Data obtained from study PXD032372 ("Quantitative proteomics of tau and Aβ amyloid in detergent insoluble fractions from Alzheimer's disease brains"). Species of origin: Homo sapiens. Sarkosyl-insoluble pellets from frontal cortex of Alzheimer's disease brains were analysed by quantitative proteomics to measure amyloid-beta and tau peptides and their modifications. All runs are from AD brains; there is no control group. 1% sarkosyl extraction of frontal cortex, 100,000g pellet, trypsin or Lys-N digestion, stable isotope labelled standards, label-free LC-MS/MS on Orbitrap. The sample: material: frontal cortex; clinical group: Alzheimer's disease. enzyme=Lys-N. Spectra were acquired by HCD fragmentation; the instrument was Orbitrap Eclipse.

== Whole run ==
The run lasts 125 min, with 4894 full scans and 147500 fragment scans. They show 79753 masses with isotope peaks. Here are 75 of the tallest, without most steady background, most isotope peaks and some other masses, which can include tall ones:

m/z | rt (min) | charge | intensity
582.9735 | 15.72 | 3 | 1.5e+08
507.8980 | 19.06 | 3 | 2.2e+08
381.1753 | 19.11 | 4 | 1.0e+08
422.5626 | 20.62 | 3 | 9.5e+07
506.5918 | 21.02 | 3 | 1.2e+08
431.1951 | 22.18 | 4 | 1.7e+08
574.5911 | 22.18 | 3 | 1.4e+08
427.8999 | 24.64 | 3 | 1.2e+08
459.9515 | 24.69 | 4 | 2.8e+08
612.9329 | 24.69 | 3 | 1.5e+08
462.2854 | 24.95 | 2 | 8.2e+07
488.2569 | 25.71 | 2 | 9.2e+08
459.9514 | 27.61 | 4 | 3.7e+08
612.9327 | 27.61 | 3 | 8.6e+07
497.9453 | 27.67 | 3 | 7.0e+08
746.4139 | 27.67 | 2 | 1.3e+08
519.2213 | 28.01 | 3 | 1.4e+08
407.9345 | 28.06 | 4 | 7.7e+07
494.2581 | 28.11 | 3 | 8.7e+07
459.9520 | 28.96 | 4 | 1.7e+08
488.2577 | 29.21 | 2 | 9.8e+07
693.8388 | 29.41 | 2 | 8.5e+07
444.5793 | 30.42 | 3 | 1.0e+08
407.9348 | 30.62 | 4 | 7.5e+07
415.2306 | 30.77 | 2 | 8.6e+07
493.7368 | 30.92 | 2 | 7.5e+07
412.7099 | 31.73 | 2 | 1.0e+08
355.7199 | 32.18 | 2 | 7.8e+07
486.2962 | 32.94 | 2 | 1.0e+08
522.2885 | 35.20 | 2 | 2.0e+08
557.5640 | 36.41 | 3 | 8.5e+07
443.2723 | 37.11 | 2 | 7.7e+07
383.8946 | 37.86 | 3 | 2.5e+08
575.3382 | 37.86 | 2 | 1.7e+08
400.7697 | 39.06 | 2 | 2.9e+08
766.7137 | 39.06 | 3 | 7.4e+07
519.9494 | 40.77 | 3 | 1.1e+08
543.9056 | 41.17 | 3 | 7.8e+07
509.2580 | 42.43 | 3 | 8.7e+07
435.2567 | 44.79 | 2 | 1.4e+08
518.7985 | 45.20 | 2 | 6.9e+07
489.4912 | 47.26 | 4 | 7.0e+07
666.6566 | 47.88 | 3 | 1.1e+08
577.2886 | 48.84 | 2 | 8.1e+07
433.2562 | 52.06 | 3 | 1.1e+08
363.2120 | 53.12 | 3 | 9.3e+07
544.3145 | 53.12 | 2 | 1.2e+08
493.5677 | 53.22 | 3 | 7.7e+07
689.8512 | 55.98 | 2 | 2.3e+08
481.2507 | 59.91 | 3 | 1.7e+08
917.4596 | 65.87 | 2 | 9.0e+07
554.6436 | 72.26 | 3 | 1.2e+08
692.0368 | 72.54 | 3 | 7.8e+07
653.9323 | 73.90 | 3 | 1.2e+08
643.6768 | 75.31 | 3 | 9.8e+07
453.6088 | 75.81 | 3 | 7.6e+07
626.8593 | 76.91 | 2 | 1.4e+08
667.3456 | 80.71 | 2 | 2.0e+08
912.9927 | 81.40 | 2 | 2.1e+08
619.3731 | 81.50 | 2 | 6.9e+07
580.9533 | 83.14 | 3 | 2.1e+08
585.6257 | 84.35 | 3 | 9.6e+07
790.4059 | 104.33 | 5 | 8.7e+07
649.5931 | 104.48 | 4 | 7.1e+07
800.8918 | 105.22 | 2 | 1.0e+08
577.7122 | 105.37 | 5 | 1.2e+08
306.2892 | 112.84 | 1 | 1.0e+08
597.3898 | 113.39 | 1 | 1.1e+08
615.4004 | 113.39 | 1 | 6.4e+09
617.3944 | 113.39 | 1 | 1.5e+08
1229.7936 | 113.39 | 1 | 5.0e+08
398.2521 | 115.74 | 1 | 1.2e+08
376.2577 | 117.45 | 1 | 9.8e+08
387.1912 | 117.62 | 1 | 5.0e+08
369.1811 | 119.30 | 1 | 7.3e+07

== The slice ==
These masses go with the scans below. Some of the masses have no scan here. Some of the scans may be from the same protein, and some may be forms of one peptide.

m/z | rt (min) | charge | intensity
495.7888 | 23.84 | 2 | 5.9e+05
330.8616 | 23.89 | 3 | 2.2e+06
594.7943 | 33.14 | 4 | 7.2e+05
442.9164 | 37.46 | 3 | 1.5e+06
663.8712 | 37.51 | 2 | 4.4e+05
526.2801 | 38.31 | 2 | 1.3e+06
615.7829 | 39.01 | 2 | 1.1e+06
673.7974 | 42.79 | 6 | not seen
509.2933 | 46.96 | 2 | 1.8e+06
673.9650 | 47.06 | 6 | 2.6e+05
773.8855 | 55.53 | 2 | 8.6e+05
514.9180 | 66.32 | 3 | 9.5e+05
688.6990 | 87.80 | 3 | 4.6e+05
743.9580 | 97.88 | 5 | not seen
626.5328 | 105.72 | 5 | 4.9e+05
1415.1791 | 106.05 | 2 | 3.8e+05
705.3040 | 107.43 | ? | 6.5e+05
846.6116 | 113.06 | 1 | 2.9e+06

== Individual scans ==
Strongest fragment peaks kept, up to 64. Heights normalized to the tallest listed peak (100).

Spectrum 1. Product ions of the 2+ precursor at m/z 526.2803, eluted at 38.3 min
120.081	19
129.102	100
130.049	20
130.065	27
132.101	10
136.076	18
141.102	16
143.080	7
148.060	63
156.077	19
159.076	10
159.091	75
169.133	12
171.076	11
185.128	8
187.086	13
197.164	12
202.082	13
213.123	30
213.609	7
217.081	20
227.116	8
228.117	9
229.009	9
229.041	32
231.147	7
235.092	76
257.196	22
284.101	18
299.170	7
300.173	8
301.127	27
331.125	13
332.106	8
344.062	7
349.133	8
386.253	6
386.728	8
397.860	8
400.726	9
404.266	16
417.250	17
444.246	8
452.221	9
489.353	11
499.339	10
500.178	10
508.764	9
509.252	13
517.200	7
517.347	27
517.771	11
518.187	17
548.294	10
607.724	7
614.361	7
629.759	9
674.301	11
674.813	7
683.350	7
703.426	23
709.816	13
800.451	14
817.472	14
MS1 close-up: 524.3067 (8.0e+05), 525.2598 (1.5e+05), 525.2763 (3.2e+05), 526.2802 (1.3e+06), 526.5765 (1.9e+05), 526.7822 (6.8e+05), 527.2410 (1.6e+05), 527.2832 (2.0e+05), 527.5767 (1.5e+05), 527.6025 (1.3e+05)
Labelled peaks: 148.060 y1, 235.092 y2, 349.133 y3, 257.196 b2, 404.266 b3, 517.347 b4, 703.426 b5, 817.472 b6, 130.049 y1-H2O, 217.081 y2-H2O, 331.125 y3-H2O, 332.106 y3-NH3, 517.200 y4-H2O, 518.187 y4-NH3, 386.253 b3-H2O, 499.339 b4-H2O, 400.726 b6-NH3^2, 489.353 a4, 517.771 prec-NH3^2, 202.082 internal NS, 301.127 internal WN, 120.081 imm. F, 159.091 imm. W
Possible sequences: {"KKFIWNSE": "99%"}
Source protein: Sodium/potassium-transporting ATPase subunit beta-1 (ATP1B1, P05026)

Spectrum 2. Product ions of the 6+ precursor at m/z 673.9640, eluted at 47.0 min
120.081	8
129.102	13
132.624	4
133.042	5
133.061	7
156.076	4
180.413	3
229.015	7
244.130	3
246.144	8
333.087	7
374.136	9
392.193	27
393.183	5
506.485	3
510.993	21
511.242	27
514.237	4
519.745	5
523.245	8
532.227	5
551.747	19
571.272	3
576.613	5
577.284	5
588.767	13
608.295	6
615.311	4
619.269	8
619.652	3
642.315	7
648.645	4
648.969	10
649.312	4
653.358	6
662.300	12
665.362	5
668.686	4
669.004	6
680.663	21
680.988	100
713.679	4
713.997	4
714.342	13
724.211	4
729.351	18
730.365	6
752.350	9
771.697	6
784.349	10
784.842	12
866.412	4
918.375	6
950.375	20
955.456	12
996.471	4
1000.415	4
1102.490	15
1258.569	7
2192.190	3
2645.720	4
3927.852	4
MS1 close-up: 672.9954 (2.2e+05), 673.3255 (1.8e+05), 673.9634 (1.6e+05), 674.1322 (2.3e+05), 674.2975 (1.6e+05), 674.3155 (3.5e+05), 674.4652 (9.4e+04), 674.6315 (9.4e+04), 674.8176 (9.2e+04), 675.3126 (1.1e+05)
Labelled peaks: 392.193 y6^2, 523.245 y8^2, 576.613 y14^3, 648.645 y16^3, 680.988 y17^3, 713.997 y18^3, 752.350 y19^3, 244.130 b2, 532.227 b9^2, 588.767 b10^2, 662.300 b11^2, 784.349 b13^2, 950.375 b16^2, 514.237 y8-H2O^2, 333.087 internal DC[Carbamidomethyl]G, 120.081 imm. F, 133.042 imm. C(cam)
Possible sequences: {"KDSAQRDDM[Oxidation]IFEDC[Carbamidomethyl]GDVPSEPKERGDFN[Deamidated]HERGER": "85%", "other": "15%"}
Source protein: Sodium/potassium-transporting ATPase subunit beta-1 (ATP1B1, P05026)

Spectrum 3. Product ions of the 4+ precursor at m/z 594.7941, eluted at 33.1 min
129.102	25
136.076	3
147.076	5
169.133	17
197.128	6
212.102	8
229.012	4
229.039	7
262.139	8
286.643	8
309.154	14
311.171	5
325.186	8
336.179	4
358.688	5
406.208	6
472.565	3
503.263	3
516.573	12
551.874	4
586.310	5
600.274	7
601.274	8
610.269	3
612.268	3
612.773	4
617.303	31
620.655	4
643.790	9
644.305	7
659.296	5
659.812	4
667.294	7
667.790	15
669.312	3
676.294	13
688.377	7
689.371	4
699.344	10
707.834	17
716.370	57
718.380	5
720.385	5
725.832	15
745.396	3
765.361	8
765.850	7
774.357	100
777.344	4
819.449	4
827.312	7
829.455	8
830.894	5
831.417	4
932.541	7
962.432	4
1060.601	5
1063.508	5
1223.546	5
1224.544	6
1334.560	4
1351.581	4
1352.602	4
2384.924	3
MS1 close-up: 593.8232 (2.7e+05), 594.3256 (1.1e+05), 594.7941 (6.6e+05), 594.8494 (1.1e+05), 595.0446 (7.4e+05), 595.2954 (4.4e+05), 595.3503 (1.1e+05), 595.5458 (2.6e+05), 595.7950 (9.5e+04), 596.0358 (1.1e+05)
Labelled peaks: 262.139 y2, 777.344 y6, 1063.508 y9, 1223.546 y10, 612.268 y10^2, 1351.581 y11, 676.294 y11^2, 725.832 y12^2, 774.357 y13^2, 516.573 y13^3, 830.894 y14^2, 406.208 b3, 503.263 b4, 617.303 b5, 309.154 b5^2, 716.370 b6, 358.688 b6^2, 829.455 b7, 1334.560 y11-NH3, 667.294 y11-H2O^2, 667.790 y11-NH3^2, 765.361 y13-H2O^2, 765.850 y13-NH3^2, 600.274 b5-NH3, 699.344 b6-NH3, 688.377 a6, 169.133 internal PV-CO, 197.128 internal PV, 212.102 internal NP, 311.171 internal PNV, 325.186 internal PVQ, 136.076 imm. Y, 612.773 y10^2 M+1, 1224.544 y10 M+1
Possible sequences: {"KYNPNVLPVQC[Carbamidomethyl]TGKRDEDKD": "99%"}
Source protein: Sodium/potassium-transporting ATPase subunit beta-1 (ATP1B1, P05026)

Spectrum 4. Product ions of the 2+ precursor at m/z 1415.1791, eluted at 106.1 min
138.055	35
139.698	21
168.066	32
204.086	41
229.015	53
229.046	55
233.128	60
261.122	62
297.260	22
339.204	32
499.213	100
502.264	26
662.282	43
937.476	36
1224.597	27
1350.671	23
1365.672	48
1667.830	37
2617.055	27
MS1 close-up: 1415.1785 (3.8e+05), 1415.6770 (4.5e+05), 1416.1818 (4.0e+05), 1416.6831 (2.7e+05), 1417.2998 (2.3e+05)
Labelled peaks: 499.213 y4, 662.282 y5, 937.476 b8, 1365.672 b13, 339.204 internal PLQ, 502.264 internal PLQY
Possible sequences: {"KVGNVEYFGLGNSPGFPLQYYPYYG": "60%", "other": "40%"}
Source protein: Sodium/potassium-transporting ATPase subunit beta-1 (ATP1B1, P05026), if the peptide is right

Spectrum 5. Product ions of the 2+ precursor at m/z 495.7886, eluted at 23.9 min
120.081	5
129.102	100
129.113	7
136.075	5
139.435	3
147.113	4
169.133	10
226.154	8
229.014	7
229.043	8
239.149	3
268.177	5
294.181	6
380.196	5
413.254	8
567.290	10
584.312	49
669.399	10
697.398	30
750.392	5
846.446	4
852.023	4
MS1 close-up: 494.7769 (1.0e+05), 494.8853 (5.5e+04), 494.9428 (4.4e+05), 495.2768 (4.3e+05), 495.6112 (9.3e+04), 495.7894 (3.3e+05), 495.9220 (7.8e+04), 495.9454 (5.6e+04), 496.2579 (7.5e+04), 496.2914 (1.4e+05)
Labelled peaks: 294.181 y2, 584.312 b5, 697.398 b6, 413.254 b7^2, 268.177 b2-NH3, 567.290 b5-NH3, 669.399 a6, 120.081 imm. F, 129.113 imm. R
Possible sequences: {"KRPSDIKF": "90%"}
Source protein: Phenylalanine--tRNA ligase beta subunit (FARSB, Q9NSD9)

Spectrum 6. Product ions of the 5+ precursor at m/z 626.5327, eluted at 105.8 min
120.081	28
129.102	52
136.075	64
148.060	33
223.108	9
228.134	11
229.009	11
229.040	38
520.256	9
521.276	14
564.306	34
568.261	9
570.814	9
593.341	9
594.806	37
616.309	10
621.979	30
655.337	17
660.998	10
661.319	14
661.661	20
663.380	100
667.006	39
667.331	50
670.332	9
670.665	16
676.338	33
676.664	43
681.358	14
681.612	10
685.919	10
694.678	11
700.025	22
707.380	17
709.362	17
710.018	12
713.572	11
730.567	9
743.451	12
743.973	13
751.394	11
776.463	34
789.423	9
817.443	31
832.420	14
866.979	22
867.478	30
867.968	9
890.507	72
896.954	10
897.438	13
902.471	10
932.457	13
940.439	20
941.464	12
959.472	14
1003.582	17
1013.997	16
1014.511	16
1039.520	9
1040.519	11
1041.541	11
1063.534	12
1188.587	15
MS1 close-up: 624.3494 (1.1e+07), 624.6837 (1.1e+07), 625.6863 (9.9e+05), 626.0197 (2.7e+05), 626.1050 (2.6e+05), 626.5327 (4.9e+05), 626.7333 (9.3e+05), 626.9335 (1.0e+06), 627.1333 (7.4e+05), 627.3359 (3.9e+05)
Labelled peaks: 148.060 y1, 564.306 y4, 663.380 y5, 776.463 y6, 890.507 y7, 1003.582 y8, 1188.587 b10, 594.806 b10^2, 707.380 b12^2, 832.420 b14^2, 896.954 b15^2, 932.457 b16^2, 621.979 b16^3, 1013.997 b17^2, 676.338 b17^3, 1063.534 b18^2, 709.362 b18^3, 228.134 internal LN, 120.081 imm. F, 136.075 imm. Y
Possible sequences: {"KTEISFRPNDPKSYEAYVLNIVRFLE": "90%"}
Source protein: Sodium/potassium-transporting ATPase subunit beta-1 (ATP1B1, P05026)

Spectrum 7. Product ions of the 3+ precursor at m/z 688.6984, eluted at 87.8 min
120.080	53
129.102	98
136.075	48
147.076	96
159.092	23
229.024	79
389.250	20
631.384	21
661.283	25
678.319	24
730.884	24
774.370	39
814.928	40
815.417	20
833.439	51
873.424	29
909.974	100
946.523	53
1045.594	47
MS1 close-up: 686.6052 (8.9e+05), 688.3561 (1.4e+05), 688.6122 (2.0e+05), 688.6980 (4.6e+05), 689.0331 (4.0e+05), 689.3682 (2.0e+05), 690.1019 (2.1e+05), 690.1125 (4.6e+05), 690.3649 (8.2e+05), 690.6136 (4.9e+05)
Labelled peaks: 147.076 y2, 389.250 b3, 631.384 b5, 833.439 b7, 946.523 b8, 1045.594 b9, 909.974 b16^2, 815.417 b7-H2O, 120.080 imm. F
Possible sequences: {"KLFEISDIVIKDSNTDVGA": "90%"}
Source protein: Phenylalanine--tRNA ligase beta subunit (FARSB, Q9NSD9)

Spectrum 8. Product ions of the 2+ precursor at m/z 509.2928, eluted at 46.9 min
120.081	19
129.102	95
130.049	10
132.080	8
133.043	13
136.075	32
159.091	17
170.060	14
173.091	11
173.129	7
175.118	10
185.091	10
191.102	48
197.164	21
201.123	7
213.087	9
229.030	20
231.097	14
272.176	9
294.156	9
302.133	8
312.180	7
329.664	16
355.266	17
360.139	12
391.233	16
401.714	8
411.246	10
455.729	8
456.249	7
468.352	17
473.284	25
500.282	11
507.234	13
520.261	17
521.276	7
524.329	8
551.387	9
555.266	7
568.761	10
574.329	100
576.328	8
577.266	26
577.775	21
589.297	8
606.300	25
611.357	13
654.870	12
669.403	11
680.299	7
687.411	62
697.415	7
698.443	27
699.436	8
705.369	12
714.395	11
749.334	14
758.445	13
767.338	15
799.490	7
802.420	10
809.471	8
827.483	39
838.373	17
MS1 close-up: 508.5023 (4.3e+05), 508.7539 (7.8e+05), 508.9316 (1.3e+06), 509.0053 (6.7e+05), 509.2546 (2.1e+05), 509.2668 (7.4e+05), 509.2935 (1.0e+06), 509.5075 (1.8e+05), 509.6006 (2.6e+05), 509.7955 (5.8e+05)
Labelled peaks: 191.102 y2, 355.266 b3, 468.352 b4, 698.443 b6, 827.483 b7, 173.091 y2-H2O, 302.133 y3-H2O, 551.387 b5-H2O, 809.471 b7-H2O, 799.490 a7, 500.282 prec-H2O^2
Possible sequences: {"KLIITEETA": "99%"}
Source protein: Phenylalanine--tRNA ligase beta subunit (FARSB, Q9NSD9)
Likely interfering peptide: KYVEC[Carbamidomethyl]SALTQRGL, 3+, precursor 508.93. Ions: 391.233 b3, 473.284 y4, 574.329 y5, 680.299 b5, 687.411 y6, 758.445 y7, 767.338 b6, 838.373 b7

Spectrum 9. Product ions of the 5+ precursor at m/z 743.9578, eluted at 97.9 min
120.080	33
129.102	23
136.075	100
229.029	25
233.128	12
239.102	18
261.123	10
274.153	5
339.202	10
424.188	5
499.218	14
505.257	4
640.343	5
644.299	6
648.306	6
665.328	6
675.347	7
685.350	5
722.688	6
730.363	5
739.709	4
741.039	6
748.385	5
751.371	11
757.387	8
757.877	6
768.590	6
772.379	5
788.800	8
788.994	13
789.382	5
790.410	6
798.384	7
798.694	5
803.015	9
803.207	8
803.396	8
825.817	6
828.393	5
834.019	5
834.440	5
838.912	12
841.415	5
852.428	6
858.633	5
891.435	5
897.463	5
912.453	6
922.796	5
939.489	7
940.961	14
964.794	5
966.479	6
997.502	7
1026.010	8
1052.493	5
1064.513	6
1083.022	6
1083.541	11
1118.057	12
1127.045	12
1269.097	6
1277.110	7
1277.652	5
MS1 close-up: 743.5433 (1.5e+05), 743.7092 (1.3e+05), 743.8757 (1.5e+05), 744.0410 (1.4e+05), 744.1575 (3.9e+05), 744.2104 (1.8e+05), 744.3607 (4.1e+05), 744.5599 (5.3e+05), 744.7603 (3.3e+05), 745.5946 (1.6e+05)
Labelled peaks: 239.102 y2, 499.218 y4, 644.299 b5, 757.387 b13^2, 505.257 b13^3, 838.912 b14^2, 912.453 b15^2, 940.961 b16^2, 997.502 b17^2, 665.328 b17^3, 1026.010 b18^2, 1083.022 b19^2, 751.371 b20^3, 1277.110 b23^2, 748.385 b13-H2O^2, 233.128 internal YP-CO, 261.123 internal YP, 339.202 internal PLQ, 424.188 internal YYP, 640.343 internal PGFPLQ, 120.080 imm. F, 136.075 imm. Y
Possible sequences: {"KRDEDKDKVGNVEYFGLGNSPGFPLQYYPYYG": "90%"}
Source protein: Sodium/potassium-transporting ATPase subunit beta-1 (ATP1B1, P05026)

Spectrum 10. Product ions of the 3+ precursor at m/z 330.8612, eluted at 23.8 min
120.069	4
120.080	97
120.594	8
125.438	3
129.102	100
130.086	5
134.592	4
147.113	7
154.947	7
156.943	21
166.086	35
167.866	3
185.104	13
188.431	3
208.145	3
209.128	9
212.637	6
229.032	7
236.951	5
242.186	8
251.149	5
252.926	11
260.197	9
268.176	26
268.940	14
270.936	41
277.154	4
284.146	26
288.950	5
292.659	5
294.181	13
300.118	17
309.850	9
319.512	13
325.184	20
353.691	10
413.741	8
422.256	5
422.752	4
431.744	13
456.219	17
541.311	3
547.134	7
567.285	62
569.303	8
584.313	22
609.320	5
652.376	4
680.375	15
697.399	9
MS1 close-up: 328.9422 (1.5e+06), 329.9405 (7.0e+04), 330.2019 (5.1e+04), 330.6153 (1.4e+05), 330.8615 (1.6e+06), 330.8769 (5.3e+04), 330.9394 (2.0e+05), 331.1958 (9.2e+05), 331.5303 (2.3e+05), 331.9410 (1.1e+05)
Same neutral mass as scan 5, at another charge and at about the same time. Shared peaks include scan 5's b5, b6 and y2.
Labelled peaks: 166.086 y1, 294.181 y2, 609.320 y5, 353.691 y6^2, 431.744 y7^2, 584.313 b5, 292.659 b5^2, 697.399 b6, 277.154 y2-NH3, 268.176 b2-NH3, 134.592 b2-NH3^2, 567.285 b5-NH3, 284.146 b5-NH3^2, 680.375 b6-NH3, 325.184 prec-NH3^3, 242.186 internal IK, 300.118 internal PSD, 456.219 internal RPSD, 120.080 imm. F
Possible sequences: {"KRPSDIKF": "99%"}
Source protein: Phenylalanine--tRNA ligase beta subunit (FARSB, Q9NSD9)

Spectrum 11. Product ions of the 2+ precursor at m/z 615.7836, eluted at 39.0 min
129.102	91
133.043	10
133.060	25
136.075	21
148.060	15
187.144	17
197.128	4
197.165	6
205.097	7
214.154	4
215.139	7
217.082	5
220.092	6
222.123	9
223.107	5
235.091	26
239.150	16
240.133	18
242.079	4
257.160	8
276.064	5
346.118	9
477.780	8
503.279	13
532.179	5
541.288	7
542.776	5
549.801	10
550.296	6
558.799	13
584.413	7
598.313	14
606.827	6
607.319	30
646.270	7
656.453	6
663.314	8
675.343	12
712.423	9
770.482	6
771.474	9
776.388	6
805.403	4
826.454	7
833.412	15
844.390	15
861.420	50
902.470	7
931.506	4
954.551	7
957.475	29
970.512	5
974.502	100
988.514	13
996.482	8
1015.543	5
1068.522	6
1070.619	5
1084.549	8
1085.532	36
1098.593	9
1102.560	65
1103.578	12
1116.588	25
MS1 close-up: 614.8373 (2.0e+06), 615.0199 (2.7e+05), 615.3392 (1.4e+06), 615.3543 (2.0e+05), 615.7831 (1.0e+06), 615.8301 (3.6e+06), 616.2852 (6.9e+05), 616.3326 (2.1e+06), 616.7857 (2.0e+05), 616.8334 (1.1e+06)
Labelled peaks: 148.060 y1, 235.091 y2, 663.314 b6, 776.388 b7, 833.412 b8, 996.482 b9, 217.082 y2-H2O, 136.075 imm. Y
Possible sequences: {"KAYGENIGYSE": "90%"}
Source protein: Sodium/potassium-transporting ATPase subunit beta-1 (ATP1B1, P05026)
Likely interfering peptide: KQIWRIEGSN, 2+, precursor 615.83. Ions: 133.060 y1, 220.092 y2, 257.160 b2, 675.343 y6, 712.423 b5, 861.420 y7, 954.551 b7, 974.502 y8, 1102.560 y9

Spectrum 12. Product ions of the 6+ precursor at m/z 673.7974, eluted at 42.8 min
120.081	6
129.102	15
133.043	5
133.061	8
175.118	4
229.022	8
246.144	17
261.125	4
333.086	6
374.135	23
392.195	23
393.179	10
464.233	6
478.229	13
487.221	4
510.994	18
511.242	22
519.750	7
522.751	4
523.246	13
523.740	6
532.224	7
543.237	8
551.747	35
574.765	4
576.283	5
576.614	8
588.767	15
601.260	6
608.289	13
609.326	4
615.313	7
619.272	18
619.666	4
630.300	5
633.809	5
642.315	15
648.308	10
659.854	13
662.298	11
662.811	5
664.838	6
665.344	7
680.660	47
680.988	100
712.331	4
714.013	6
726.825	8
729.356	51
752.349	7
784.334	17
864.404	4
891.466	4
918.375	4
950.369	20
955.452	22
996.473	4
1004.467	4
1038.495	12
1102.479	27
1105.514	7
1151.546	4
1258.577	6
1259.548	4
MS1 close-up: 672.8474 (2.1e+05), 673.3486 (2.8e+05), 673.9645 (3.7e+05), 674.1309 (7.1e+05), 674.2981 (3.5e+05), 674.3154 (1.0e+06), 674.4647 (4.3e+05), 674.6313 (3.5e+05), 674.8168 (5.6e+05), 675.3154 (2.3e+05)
Compared with scan 2, this peptide measures about 1.00 Da lighter. Shared peaks include scan 2's b9^2, b10^2, b11^2, b13^2, b16^2 and y6^2. Moved by the same mass, divided by the ion's charge: scan 2's y8^2 to 522.751, y14^3 to 576.283, y16^3 to 648.308, y17^3 to 680.660.
Labelled peaks: 175.118 y1, 392.195 y6^2, 522.751 y8^2, 576.283 y14^3, 648.308 y16^3, 680.660 y17^3, 532.224 b9^2, 588.767 b10^2, 662.298 b11^2, 726.825 b12^2, 784.334 b13^2, 950.369 b16^2, 333.086 internal DC[Carbamidomethyl]G, 120.081 imm. F, 133.043 imm. C(cam), 576.614 y14^3 M+1, 680.988 y17^3 M+1
Possible sequences: {"KDSAQRDDM[Oxidation]IFEDC[Carbamidomethyl]GDVPSEPKERGDFNHERGER": "90%"}
Source protein: Sodium/potassium-transporting ATPase subunit beta-1 (ATP1B1, P05026)
Likely interfering peptide: KPM[Oxidation]EINPEM[Oxidation]LN, 2+, precursor 674.32. Ions: 133.061 y1, 246.144 y2, 393.179 y3, 615.313 b5, 619.272 y5, 729.356 b6, 955.452 b8, 1102.479 b9

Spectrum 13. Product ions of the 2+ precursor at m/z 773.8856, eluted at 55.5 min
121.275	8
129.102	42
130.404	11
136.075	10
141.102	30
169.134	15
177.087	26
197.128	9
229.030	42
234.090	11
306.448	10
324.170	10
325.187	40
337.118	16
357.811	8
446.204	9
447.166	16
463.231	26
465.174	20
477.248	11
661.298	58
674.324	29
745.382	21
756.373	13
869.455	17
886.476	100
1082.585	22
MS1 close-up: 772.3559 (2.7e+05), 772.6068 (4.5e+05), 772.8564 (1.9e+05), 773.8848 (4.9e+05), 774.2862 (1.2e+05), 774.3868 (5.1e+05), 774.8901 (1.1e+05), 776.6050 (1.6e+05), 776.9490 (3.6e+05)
Labelled peaks: 177.087 y2, 337.118 y3, 465.174 y4, 661.298 y6, 463.231 b3, 674.324 b5, 886.476 b7, 1082.585 b9, 447.166 y4-H2O, 446.204 b3-NH3, 756.373 b6-NH3, 869.455 b7-NH3, 169.134 internal PV-CO, 197.128 internal PV, 325.187 internal PVQ, 136.075 imm. Y
Possible sequences: {"[Carbamidomethyl]-KYNPNVLPVQC[Carbamidomethyl]TG": "35%", "K[Carbamidomethyl]YNPNVLPVQC[Carbamidomethyl]TG": "10%", "other": "55%"}
The doubt is over which residue is modified.
Source protein: Sodium/potassium-transporting ATPase subunit beta-1 (ATP1B1, P05026), if the peptide is right

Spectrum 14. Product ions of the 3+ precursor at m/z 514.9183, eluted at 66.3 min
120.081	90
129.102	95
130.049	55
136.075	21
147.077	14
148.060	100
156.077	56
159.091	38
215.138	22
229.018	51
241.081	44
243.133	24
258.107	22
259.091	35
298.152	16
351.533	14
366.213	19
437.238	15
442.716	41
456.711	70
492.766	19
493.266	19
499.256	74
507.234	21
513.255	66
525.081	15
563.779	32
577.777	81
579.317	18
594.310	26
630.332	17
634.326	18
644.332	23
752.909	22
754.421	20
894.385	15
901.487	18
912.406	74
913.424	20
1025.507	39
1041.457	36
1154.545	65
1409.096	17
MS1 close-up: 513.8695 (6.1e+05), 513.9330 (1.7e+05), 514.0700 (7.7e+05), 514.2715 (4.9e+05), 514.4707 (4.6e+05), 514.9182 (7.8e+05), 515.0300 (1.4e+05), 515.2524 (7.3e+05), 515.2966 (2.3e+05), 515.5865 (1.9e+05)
Labelled peaks: 148.060 y1, 912.406 b7, 456.711 b7^2, 1025.507 b8, 513.255 b8^2, 1154.545 b9, 577.777 b9^2, 634.326 b10^2, 130.049 y1-H2O, 258.107 y2-H2O, 259.091 y2-NH3, 215.138 internal IE-CO, 243.133 internal IE, 120.081 imm. F, 136.075 imm. Y
Possible sequences: {"KDRYDSFIELQE": "90%"}
Source protein: Phenylalanine--tRNA ligase beta subunit (FARSB, Q9NSD9)

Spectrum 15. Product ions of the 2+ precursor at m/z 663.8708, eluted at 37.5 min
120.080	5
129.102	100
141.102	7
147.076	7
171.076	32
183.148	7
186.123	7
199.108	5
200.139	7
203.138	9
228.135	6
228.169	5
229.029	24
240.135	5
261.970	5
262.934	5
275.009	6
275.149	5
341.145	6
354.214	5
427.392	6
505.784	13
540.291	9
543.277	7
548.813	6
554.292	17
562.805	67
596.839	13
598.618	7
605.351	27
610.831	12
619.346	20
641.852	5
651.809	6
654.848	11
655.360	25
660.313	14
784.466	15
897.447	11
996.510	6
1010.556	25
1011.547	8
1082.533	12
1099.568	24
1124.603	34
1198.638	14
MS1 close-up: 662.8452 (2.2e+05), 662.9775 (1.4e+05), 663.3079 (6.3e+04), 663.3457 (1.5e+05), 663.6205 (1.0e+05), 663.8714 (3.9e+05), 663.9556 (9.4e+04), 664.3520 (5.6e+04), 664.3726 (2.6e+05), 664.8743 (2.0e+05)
Labelled peaks: 203.138 y2, 543.277 y5, 1099.568 y10, 1198.638 y11, 228.169 b2, 784.466 b7, 1010.556 b9, 505.784 b9^2, 1124.603 b10, 562.805 b10^2, 619.346 b11^2, 554.292 b10-NH3^2, 610.831 b11-NH3^2, 655.360 prec-NH3^2, 199.108 internal TP, 200.139 internal NL-CO, 228.135 internal NL, 341.145 internal PEN
Possible sequences: {"KVGIRETPENLA": "99%"}
Source protein: Phenylalanine--tRNA ligase beta subunit (FARSB, Q9NSD9)

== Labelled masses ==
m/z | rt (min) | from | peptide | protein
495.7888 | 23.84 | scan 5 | KRPSDIKF | FARSB
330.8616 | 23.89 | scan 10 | KRPSDIKF | FARSB
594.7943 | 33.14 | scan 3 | KYNPNVLPVQC[Carbamidomethyl]TGKRDEDKD | ATP1B1
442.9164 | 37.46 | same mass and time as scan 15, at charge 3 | KVGIRETPENLA | FARSB
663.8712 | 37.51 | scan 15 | KVGIRETPENLA | FARSB
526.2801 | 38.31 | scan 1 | KKFIWNSE | ATP1B1
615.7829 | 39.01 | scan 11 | KAYGENIGYSE | ATP1B1
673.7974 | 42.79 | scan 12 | KDSAQRDDM[Oxidation]IFEDC[Carbamidomethyl]GDVPSEPKERGDFNHERGER | ATP1B1
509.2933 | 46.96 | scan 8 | KLIITEETA | FARSB
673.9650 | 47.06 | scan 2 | KDSAQRDDM[Oxidation]IFEDC[Carbamidomethyl]GDVPSEPKERGDFN[Deamidated]HERGER | ATP1B1
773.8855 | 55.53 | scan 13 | [Carbamidomethyl]-KYNPNVLPVQC[Carbamidomethyl]TG (only a guess) | ATP1B1, if the peptide is right
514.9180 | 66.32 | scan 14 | KDRYDSFIELQE | FARSB
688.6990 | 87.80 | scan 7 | KLFEISDIVIKDSNTDVGA | FARSB
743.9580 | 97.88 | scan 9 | KRDEDKDKVGNVEYFGLGNSPGFPLQYYPYYG | ATP1B1
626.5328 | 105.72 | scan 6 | KTEISFRPNDPKSYEAYVLNIVRFLE | ATP1B1
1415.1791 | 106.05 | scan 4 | KVGNVEYFGLGNSPGFPLQYYPYYG (uncertain) | ATP1B1, if the peptide is right
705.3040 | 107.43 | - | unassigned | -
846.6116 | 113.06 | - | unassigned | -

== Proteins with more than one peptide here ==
- Scans 1, 2, 3, 6, 9, 11 and 12: 6 peptides of Sodium/potassium-transporting ATPase subunit beta-1 (ATP1B1, P05026). These scans cover residues 13-20, 85-110, 113-146, 203-247 and 277-287 of its 303 residues. Scans 4 and 13 may belong here too.
- Scans 5, 7, 8, 10, 14 and 15: 5 peptides of Phenylalanine--tRNA ligase beta subunit (FARSB, Q9NSD9). These scans cover residues 107-115, 133-144, 176-183, 317-328 and 473-491 of its 589 residues.